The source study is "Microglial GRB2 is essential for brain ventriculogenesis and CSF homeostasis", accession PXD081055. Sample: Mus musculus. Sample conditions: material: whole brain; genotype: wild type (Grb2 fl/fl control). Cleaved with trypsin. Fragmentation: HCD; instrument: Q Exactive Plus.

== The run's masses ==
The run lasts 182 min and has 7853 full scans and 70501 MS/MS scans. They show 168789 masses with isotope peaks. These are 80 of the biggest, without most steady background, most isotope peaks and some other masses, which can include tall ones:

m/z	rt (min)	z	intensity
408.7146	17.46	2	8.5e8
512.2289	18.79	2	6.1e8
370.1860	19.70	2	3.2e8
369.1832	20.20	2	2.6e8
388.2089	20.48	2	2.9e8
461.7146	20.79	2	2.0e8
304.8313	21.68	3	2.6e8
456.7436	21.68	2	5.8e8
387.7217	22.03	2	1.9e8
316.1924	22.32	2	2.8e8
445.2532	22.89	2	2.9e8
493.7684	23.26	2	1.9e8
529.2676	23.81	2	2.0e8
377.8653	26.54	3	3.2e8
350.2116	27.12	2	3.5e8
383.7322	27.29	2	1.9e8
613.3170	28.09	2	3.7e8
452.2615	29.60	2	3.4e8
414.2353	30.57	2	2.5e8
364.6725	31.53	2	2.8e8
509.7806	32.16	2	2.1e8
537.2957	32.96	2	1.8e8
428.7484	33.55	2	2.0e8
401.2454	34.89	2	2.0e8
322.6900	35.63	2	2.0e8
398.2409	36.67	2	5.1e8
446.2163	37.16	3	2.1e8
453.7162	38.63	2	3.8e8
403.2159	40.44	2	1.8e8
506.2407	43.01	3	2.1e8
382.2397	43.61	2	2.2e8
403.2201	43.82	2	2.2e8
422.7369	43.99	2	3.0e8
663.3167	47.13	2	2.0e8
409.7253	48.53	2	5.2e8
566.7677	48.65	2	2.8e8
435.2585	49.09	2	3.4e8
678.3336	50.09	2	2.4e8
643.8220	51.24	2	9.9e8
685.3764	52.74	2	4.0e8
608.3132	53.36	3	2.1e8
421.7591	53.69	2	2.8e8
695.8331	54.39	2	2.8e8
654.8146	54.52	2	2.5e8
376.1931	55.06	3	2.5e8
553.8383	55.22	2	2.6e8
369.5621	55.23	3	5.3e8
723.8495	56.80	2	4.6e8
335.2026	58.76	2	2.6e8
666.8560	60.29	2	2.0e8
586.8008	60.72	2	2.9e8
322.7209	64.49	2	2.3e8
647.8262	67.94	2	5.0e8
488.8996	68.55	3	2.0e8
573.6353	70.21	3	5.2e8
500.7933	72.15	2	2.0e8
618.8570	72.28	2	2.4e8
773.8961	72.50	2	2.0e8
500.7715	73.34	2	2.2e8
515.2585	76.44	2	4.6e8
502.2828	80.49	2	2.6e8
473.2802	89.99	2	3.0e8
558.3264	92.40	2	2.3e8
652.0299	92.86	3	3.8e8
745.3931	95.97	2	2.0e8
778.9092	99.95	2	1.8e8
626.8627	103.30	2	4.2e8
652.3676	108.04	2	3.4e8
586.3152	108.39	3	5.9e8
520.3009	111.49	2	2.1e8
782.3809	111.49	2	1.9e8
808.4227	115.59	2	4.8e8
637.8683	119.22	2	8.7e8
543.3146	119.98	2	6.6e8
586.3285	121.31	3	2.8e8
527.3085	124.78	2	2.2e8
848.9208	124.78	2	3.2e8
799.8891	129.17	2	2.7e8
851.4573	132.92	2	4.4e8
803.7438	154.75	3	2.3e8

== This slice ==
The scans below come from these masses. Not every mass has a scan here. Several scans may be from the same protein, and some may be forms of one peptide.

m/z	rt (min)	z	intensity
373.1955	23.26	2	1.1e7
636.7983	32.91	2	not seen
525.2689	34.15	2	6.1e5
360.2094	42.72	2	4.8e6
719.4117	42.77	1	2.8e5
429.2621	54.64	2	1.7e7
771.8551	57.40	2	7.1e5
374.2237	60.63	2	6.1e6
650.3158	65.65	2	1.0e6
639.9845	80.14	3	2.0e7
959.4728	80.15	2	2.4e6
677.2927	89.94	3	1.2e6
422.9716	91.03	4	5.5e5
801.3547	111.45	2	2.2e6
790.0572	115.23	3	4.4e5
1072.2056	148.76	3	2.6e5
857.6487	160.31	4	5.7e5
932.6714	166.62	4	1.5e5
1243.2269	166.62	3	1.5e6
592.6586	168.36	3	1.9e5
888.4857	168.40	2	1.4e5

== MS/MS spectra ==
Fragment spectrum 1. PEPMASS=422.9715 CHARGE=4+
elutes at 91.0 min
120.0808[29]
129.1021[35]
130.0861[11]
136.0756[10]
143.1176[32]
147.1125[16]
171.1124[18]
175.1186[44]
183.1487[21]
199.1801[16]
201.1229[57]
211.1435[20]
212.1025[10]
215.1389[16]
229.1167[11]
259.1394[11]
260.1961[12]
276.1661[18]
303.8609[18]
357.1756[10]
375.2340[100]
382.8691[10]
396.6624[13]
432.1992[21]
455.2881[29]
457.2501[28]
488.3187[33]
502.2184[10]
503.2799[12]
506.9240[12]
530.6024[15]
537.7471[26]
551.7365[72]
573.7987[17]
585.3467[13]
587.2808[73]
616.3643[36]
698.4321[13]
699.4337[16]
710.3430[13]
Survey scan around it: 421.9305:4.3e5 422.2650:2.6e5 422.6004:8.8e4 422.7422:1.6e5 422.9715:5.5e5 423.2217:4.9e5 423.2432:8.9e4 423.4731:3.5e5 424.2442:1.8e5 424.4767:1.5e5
Fragment annotation: {"a2": 143.1176, "b2": 171.1124, "y1": 175.1186, "y2-NH3": 259.1394, "y2": 276.1661, "y3": 375.2340, "y4": 488.3187, "y13(2+)": 710.3430}
Call: VAVSADPNVPNVIVTR plus a calcium ion in place of two protons (+37.947 Da), site not determined
Probability correct: 40%

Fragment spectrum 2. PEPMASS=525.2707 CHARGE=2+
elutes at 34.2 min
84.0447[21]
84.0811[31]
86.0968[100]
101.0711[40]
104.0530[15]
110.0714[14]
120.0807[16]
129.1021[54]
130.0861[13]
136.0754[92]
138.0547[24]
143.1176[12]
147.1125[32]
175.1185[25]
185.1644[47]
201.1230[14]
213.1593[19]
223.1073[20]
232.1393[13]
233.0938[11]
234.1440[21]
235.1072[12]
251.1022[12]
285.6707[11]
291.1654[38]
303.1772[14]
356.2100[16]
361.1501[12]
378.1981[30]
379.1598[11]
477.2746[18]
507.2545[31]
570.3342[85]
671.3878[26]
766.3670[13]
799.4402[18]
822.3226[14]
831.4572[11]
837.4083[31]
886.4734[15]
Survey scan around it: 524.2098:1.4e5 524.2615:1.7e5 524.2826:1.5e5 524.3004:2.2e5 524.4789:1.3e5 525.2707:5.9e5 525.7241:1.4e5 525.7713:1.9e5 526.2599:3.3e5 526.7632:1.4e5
Fragment annotation: {"imm. Q-NH3": 84.0447, "imm. L/I": 86.0968, "imm. Q": 101.0711, "imm. Y": 136.0754, "y1": 175.1185, "a2": 223.1073, "y2": 232.1393, "b2-H2O": 233.0938, "b2": 251.1022, "y5(2+)": 285.6707, "b3-H2O": 361.1501, "b3": 379.1598, "y5": 570.3342, "y6": 671.3878, "y7": 799.4402, "y8": 886.4734}
Call: YSQTPQIGR
Probability correct: 99%

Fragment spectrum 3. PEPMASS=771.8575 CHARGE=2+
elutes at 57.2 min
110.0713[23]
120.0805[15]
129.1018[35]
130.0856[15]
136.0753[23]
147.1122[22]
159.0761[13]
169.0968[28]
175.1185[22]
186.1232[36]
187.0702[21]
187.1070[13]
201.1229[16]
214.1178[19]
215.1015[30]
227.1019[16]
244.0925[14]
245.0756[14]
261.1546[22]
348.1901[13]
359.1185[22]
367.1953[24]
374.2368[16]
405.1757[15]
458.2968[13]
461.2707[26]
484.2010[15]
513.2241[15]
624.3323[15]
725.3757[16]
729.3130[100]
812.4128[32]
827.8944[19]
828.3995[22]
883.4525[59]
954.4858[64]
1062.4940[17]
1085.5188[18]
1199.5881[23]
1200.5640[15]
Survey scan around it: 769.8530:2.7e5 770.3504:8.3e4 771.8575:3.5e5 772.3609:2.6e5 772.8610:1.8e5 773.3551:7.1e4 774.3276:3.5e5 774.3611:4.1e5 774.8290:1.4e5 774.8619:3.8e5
Fragment annotation: {"y1-H2O": 129.1018, "y1-NH3": 130.0856, "imm. Y": 136.0753, "y1": 147.1122, "internal AS": 159.0761, "a2": 187.1070, "internal SL": 201.1229, "b2": 215.1015, "internal EN": 244.0925, "internal DE": 245.0756, "y2": 261.1546, "internal DEN": 359.1185, "y3": 374.2368, "y4": 461.2707, "y5": 624.3323, "y6": 725.3757, "y7": 812.4128, "y8": 883.4525, "y9": 954.4858, "y10": 1085.5188}
Call: VDENMAASTYSLNK
Probability correct: 99%

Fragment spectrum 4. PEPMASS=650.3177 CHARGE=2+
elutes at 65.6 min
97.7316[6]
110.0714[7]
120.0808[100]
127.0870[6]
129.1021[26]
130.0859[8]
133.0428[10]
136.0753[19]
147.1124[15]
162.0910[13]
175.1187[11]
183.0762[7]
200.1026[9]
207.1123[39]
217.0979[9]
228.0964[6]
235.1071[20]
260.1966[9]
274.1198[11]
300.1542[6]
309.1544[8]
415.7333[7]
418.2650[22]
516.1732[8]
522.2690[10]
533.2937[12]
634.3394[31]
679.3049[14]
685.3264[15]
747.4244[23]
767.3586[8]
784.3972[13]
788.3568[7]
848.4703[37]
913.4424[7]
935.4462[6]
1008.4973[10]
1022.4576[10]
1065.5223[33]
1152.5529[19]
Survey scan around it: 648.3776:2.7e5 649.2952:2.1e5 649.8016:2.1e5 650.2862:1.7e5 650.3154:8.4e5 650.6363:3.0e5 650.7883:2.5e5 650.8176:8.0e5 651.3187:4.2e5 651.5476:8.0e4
Fragment annotation: {"imm. F": 120.0808, "y1-H2O": 129.1021, "y1-NH3": 130.0859, "imm. C(cam)": 133.0428, "y1": 147.1124, "a2": 207.1123, "b2-H2O": 217.0979, "b2": 235.1071, "y2": 260.1966, "b3-H2O": 274.1198, "y8-H2O(2+)": 415.7333, "y4": 418.2650, "y5": 533.2937, "y6": 634.3394, "y7": 747.4244, "y8": 848.4703, "y9": 1008.4973, "y10": 1065.5223, "y11": 1152.5529}
Call: FSGC[Carbamidomethyl]TLTDGTLK
Probability correct: 99%

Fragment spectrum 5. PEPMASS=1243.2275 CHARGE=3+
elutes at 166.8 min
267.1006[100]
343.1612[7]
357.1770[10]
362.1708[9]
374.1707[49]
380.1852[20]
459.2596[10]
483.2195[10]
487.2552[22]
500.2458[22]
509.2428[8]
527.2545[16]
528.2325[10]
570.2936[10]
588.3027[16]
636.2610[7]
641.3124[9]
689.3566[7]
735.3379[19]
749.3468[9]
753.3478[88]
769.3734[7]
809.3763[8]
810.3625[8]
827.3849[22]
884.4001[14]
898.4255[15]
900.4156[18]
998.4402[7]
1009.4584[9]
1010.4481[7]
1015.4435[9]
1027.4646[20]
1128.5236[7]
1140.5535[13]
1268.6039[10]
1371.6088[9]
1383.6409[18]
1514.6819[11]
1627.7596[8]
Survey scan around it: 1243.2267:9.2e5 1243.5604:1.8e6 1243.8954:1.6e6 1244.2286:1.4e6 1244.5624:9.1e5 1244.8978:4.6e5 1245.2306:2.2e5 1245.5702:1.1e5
Fragment annotation: {"y2": 267.1006, "internal NEV": 343.1612, "internal LQD": 357.1770, "y3-H2O": 362.1708, "internal FPE": 374.1707, "y3": 380.1852, "b5-NH3": 483.2195, "internal PEFL": 487.2552, "b5": 500.2458, "y4-H2O": 509.2428, "y4": 527.2545, "internal PTEAE": 528.2325, "internal PEFLT": 588.3027, "internal PTEAEL": 641.3124, "y6-H2O": 735.3379, "y6": 753.3478, "b8-H2O": 809.3763, "b8-NH3": 810.3625, "b8": 827.3849, "b9": 898.4255, "y7": 900.4156, "b10-H2O": 1009.4584, "b10-NH3": 1010.4481, "y8": 1015.4435, "b10": 1027.4646, "y9": 1128.5236, "b11": 1140.5535, "b12": 1268.6039, "b13": 1383.6409, "b14": 1514.6819, "b15": 1627.7596}
Call: SLGQNPTEAELQDMINEVDADGNGTIDFPEFLTM[Oxidation]
Probability correct: 90%

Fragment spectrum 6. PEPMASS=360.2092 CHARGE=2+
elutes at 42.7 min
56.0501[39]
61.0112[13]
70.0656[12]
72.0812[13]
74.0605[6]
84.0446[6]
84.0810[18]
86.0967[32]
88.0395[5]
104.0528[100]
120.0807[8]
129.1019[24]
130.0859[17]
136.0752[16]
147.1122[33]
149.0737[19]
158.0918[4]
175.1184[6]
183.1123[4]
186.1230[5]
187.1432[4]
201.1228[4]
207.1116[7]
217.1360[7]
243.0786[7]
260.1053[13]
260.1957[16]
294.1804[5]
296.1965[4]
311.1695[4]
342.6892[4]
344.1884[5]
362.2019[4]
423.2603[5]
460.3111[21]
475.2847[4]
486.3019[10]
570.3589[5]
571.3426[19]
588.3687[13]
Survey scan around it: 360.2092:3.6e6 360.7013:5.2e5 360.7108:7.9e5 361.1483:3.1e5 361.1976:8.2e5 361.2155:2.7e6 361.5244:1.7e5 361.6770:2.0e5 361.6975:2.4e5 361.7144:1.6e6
Fragment annotation: {"imm. T": 74.0605, "imm. K-NH3": 84.0810, "imm. L/I": 86.0967, "imm. M": 104.0528, "y1-H2O": 129.1019, "y1-NH3": 130.0859, "y1": 147.1122, "y2-H2O": 186.1230, "a2": 217.1360, "y4-H2O": 344.1884, "y4": 362.2019, "y5": 475.2847, "y6-H2O": 570.3589, "y6-NH3": 571.3426, "y6": 588.3687}
Call: MLLTGGK
Probability correct: 98%

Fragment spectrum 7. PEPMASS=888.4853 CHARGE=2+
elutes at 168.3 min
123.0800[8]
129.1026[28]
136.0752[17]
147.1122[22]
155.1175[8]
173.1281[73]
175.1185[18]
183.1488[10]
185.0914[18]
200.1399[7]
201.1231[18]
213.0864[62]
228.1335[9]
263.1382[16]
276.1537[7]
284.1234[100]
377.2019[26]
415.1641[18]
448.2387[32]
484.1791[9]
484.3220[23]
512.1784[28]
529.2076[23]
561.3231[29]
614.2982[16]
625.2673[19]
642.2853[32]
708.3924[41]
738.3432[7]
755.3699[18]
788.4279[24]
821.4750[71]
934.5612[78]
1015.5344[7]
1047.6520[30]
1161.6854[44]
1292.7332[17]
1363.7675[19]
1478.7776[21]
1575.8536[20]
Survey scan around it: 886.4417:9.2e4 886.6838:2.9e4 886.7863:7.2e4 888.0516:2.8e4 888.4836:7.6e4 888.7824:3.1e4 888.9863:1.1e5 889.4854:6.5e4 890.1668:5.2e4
Fragment annotation: {"y1-H2O": 129.1026, "y1": 147.1122, "a2": 173.1281, "internal PD-CO": 185.0914, "internal NL-CO": 200.1399, "b2": 201.1231, "internal PD": 213.0864, "internal NL": 228.1335, "y2": 276.1537, "internal PDA": 284.1234, "y3": 377.2019, "internal PDAM": 415.1641, "y4": 448.2387, "internal PDAMN": 529.2076, "y5": 561.3231, "y6": 708.3924, "y14(2+)": 788.4279, "y7": 821.4750, "y8": 934.5612, "y9": 1047.6520, "y10": 1161.6854, "y11": 1292.7332, "y12": 1363.7675, "y13": 1478.7776, "y14": 1575.8536}
Call: SIPDAMNLILFLATEK
Probability correct: 99%

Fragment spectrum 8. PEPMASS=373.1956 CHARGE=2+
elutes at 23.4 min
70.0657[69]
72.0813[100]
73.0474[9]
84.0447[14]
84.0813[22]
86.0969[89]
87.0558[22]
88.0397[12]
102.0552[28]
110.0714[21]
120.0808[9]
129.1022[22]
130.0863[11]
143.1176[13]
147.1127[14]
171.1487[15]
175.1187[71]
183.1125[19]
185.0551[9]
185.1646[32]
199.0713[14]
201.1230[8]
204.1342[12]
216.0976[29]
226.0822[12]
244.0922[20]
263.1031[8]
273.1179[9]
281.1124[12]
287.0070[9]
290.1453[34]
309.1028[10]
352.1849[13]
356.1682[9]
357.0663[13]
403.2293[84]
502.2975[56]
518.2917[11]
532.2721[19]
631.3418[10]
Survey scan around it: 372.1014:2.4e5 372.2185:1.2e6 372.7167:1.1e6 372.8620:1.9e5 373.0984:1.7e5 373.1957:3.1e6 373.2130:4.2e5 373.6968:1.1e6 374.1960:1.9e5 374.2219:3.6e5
Fragment annotation: {"imm. P": 70.0657, "imm. L/I": 86.0969, "imm. D": 88.0397, "y1": 175.1187, "y2-NH3": 273.1179, "y2": 290.1453, "y3": 403.2293}
Call: SPASIDR
Probability correct: 40%

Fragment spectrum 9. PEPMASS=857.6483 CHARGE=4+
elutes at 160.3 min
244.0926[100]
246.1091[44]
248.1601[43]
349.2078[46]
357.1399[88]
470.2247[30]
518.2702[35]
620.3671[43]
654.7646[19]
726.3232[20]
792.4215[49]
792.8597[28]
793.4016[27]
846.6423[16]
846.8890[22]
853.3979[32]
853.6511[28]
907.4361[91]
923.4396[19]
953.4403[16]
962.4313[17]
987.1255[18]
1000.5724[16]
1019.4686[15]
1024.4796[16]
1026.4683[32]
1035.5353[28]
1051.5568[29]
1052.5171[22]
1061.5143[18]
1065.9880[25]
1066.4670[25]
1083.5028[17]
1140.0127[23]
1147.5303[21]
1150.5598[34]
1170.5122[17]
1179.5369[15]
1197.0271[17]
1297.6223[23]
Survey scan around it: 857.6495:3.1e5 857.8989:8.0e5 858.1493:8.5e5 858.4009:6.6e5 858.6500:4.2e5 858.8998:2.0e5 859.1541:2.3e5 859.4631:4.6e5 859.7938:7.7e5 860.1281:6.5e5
Fragment annotation: {"y2": 248.1601, "y3": 349.2078, "y10(2+)": 518.2702, "y6": 620.3671, "y8": 792.4215, "precursor-NH3(4+)": 853.3979, "precursor-NH3(4+) 13C": 853.6511, "y9": 907.4361, "y10": 1035.5353, "b18(2+)": 1065.9880, "y11": 1150.5598, "b20(2+)": 1197.0271, "y12": 1297.6223}
Call: ADQLT[Phospho]EEQIAEFKEAFSLFDKDGDGTITTK
Probability correct: 55%
Other candidates: ADQLTEEQIAEFKEAFS[Phospho]LFDKDGDGTITTK, 25%

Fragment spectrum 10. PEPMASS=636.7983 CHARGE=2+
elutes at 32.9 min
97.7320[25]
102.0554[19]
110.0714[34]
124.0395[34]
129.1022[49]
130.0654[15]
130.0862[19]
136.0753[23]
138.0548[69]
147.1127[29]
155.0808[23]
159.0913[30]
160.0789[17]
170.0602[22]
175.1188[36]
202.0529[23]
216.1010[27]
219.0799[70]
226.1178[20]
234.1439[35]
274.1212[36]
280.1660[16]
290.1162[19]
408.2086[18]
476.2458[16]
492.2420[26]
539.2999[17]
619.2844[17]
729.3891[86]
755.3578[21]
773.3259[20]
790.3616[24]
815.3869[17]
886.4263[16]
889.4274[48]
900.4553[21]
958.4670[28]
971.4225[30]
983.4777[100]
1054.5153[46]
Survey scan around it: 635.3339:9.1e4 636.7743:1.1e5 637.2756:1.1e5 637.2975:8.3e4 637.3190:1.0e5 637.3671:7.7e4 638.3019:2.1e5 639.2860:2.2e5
Fragment annotation: {"imm. E": 102.0554, "b2-CH4SO": 155.0808, "y1": 175.1188, "b2": 219.0799, "b3-CH4SO": 226.1178, "b3": 290.1162, "y9(2+)": 492.2420, "y7": 815.3869, "y8": 886.4263, "y9": 983.4777, "y10": 1054.5153}
Call: AM[Oxidation]APAEEEVGPR
Probability correct: 90%

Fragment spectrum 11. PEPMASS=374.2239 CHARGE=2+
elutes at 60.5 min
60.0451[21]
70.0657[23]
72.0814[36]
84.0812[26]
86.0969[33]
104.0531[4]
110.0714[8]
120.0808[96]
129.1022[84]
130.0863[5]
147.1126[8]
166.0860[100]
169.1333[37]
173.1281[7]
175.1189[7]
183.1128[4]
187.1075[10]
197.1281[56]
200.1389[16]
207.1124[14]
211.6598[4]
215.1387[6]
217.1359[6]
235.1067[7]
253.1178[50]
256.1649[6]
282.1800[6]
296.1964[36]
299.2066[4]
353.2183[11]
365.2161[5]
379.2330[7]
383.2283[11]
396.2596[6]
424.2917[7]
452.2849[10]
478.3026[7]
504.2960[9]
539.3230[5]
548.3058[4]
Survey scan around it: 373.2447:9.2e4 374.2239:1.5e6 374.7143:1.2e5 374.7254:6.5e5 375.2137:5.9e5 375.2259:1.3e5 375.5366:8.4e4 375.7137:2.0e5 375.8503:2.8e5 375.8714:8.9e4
Fragment annotation: {"imm. S": 60.0451, "imm. P": 70.0657, "imm. V": 72.0814, "imm. K-NH3": 84.0812, "imm. F": 120.0808, "y1": 166.0860, "internal PV-CO": 169.1333, "b2-NH3": 183.1128, "internal VS": 187.1075, "internal PV": 197.1281, "b2": 200.1389, "y2-H2O": 235.1067, "y2": 253.1178, "internal PVV": 296.1964, "precursor-H2O(2+)": 365.2161, "b4-NH3": 379.2330, "internal PVVS": 383.2283, "b4": 396.2596, "internal KPVV": 424.2917, "b5-NH3": 478.3026, "y5": 548.3058}
Call: AKPVVSF
Probability correct: 90%

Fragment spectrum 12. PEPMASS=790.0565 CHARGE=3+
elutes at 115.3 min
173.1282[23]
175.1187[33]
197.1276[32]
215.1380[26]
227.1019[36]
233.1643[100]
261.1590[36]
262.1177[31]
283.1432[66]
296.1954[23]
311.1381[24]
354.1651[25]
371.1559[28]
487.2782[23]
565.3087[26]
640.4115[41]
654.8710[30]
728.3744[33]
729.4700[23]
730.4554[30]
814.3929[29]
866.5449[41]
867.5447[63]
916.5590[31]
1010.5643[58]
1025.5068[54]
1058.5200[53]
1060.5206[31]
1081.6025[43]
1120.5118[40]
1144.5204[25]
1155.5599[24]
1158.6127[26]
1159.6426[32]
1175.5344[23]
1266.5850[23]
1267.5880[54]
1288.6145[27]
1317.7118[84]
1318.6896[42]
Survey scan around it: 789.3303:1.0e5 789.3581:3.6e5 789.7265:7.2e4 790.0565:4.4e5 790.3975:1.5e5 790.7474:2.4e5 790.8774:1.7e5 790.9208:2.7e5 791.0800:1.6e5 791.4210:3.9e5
Fragment annotation: {"y1": 175.1187, "y5": 565.3087, "y6": 728.3744, "y9": 1058.5200}
Call: QPSLSAAC[Carbamidomethyl]LGPEVTTQYGGLYR
Probability correct: 60%

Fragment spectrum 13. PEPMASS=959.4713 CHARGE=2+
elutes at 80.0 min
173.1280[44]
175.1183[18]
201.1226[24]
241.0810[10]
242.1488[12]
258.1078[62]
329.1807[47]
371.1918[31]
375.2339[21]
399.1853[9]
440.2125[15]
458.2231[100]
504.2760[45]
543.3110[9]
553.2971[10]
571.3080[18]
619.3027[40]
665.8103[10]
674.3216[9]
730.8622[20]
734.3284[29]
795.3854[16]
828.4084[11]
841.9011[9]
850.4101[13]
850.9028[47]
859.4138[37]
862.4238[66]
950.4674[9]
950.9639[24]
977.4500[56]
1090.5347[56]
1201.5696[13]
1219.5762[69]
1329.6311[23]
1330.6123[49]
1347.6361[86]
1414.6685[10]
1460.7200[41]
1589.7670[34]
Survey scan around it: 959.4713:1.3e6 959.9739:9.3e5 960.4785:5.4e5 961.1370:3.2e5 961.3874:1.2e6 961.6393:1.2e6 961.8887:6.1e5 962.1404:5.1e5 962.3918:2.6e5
Fragment annotation: {"a2": 173.1280, "y1": 175.1183, "b2": 201.1226, "internal IQ": 242.1488, "internal QE": 258.1078, "b3": 329.1807, "internal IQE": 371.1918, "y3": 375.2339, "b4-H2O": 440.2125, "b4": 458.2231, "y4": 504.2760, "a5": 543.3110, "b5-H2O": 553.2971, "b5": 571.3080, "y5": 619.3027, "y11-NH3(2+)": 665.8103, "y11(2+)": 674.3216, "y12(2+)": 730.8622, "y6": 734.3284, "y13(2+)": 795.3854, "b7": 828.4084, "y14-H2O(2+)": 850.4101, "y14-NH3(2+)": 850.9028, "y14(2+)": 859.4138, "y7": 862.4238, "precursor-H2O(2+)": 950.4674, "precursor-NH3(2+)": 950.9639, "y8": 977.4500, "y9": 1090.5347, "y10-H2O": 1201.5696, "y10": 1219.5762, "y11-H2O": 1329.6311, "y11-NH3": 1330.6123, "y11": 1347.6361, "b12": 1414.6685, "y12": 1460.7200, "y13": 1589.7670}
Call: SIQEIQELDKDDESLR
Probability correct: 99%

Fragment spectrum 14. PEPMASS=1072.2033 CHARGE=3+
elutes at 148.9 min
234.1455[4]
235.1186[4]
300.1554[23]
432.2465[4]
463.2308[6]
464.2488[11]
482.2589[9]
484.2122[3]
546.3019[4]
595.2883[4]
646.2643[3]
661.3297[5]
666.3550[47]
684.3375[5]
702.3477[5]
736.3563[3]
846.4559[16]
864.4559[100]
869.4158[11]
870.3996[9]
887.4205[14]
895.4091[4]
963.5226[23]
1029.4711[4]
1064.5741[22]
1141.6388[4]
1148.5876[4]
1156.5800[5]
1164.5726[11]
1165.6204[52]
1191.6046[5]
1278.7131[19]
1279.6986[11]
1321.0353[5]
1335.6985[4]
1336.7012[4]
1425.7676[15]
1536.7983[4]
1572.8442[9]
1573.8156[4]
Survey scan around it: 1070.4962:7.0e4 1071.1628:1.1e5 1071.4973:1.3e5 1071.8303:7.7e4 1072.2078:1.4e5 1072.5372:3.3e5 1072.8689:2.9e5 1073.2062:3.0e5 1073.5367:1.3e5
Fragment annotation: {"internal PH": 235.1186, "b3": 300.1554, "y4": 432.2465, "internal PHLD": 463.2308, "y9(2+)": 482.2589, "internal PNTNG": 484.2122, "internal PTPHL": 546.3019, "internal PTPHLD": 661.3297, "y6": 666.3550, "b7-H2O": 684.3375, "b7": 702.3477, "y8-H2O": 846.4559, "y8": 864.4559, "b9-H2O": 869.4158, "b9-NH3": 870.3996, "b9": 887.4205, "y9": 963.5226, "y10": 1064.5741, "y11-NH3": 1148.5876, "y22(2+)": 1164.5726, "y11": 1165.6204, "y23-NH3(2+)": 1191.6046, "y12": 1278.7131, "y13": 1425.7676, "y14": 1572.8442}
Call: EGLLSMANAGPNTNGSQFFITTVPTPHLDGK
Probability correct: 90%

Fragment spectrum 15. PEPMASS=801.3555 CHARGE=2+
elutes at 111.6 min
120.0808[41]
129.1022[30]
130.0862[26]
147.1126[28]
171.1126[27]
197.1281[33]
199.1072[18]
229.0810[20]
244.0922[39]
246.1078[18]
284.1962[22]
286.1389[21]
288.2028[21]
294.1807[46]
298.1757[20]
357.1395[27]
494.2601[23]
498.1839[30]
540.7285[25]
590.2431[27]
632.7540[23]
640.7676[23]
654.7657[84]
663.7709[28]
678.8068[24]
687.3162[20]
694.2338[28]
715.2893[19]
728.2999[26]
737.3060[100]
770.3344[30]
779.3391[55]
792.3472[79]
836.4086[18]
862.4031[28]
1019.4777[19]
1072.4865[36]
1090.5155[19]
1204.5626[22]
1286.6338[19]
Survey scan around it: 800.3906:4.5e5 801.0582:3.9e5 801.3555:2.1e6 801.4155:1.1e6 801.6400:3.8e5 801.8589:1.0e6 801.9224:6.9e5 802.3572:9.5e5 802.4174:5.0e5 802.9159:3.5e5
Fragment annotation: {"imm. F": 120.0808, "y1-H2O": 129.1022, "y1-NH3": 130.0862, "y1": 147.1126, "y2": 294.1807, "y4": 494.2601, "precursor-H2O(2+)": 792.3472}
Call: ADQLT[Phospho]EEQIAEFK
Probability correct: 50%

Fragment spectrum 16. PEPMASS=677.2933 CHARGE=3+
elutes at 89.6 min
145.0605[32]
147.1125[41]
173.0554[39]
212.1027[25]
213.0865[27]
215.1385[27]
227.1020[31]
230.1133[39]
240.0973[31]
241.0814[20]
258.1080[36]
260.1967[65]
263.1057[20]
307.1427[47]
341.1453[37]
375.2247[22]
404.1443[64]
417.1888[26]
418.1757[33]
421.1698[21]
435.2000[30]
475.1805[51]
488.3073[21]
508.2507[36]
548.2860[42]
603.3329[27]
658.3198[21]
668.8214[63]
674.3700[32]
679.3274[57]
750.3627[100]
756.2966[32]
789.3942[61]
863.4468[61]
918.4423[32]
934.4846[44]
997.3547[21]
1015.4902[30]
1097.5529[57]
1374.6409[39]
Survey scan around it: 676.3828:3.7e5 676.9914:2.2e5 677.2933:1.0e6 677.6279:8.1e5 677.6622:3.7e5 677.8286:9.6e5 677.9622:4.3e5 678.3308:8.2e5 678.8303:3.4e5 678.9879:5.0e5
Fragment annotation: {"a2": 145.0605, "y1": 147.1125, "b2": 173.0554, "y2": 260.1967, "y3": 375.2247, "y4": 488.3073, "y9(2+)": 508.2507, "y5": 603.3329, "y6": 674.3700, "y7": 789.3942, "y8": 918.4423, "b10-H2O": 997.3547, "y9": 1015.4902, "y12": 1374.6409}
Call: DGSGDSHPDFPEDADIDLK
Probability correct: 99%

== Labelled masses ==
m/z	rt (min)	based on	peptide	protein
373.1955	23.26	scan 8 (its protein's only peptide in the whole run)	SPASIDR (only a guess)	Sipa1l1, if the peptide is right (rests on one peptide)
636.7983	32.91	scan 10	AM[Oxidation]APAEEEVGPR	Camsap3
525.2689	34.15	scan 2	YSQTPQIGR	Tanc2
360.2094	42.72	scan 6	MLLTGGK	Tanc2
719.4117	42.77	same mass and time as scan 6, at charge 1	MLLTGGK	Tanc2
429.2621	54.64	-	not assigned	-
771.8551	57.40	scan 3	VDENMAASTYSLNK	Tanc2
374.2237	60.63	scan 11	AKPVVSF	Suclg1
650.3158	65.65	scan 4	FSGC[Carbamidomethyl]TLTDGTLK	Vps53
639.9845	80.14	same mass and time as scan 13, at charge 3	SIQEIQELDKDDESLR	Arhgdia
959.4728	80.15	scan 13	SIQEIQELDKDDESLR	Arhgdia
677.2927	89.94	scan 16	DGSGDSHPDFPEDADIDLK	Ppid
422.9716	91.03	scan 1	VAVSADPNVPNVIVTR and a calcium ion in place of two protons (+37.947 Da), position not fixed by the fragments (only a guess)	Arhgdia, if the peptide is right
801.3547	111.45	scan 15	ADQLT[Phospho]EEQIAEFK (only a guess)	Calm1 (or a close relative), if the peptide is right
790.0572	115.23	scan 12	QPSLSAAC[Carbamidomethyl]LGPEVTTQYGGLYR (uncertain)	Apeh, if the peptide is right
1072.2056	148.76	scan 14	EGLLSMANAGPNTNGSQFFITTVPTPHLDGK	Ppid
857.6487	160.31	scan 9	ADQLT[Phospho]EEQIAEFKEAFSLFDKDGDGTITTK (uncertain)	Calm1, if the peptide is right
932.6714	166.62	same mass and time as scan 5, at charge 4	SLGQNPTEAELQDMINEVDADGNGTIDFPEFLTM[Oxidation]	Calm1
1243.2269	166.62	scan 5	SLGQNPTEAELQDMINEVDADGNGTIDFPEFLTM[Oxidation]	Calm1
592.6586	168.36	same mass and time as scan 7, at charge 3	SIPDAMNLILFLATEK	Lrpprc
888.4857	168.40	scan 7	SIPDAMNLILFLATEK	Lrpprc

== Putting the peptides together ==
- Scans 2, 3 and 6: 3 peptides of Protein TANC2 (Tanc2, A2A690). These scans cover residues 8-14, 228-241 and 1715-1723 of its 1994 residues.
- Scans 14 and 16: 2 peptides of Peptidyl-prolyl cis-trans isomerase D (Ppid, Q9CR16). These scans cover residues 115-145 and 196-214 of its 370 residues.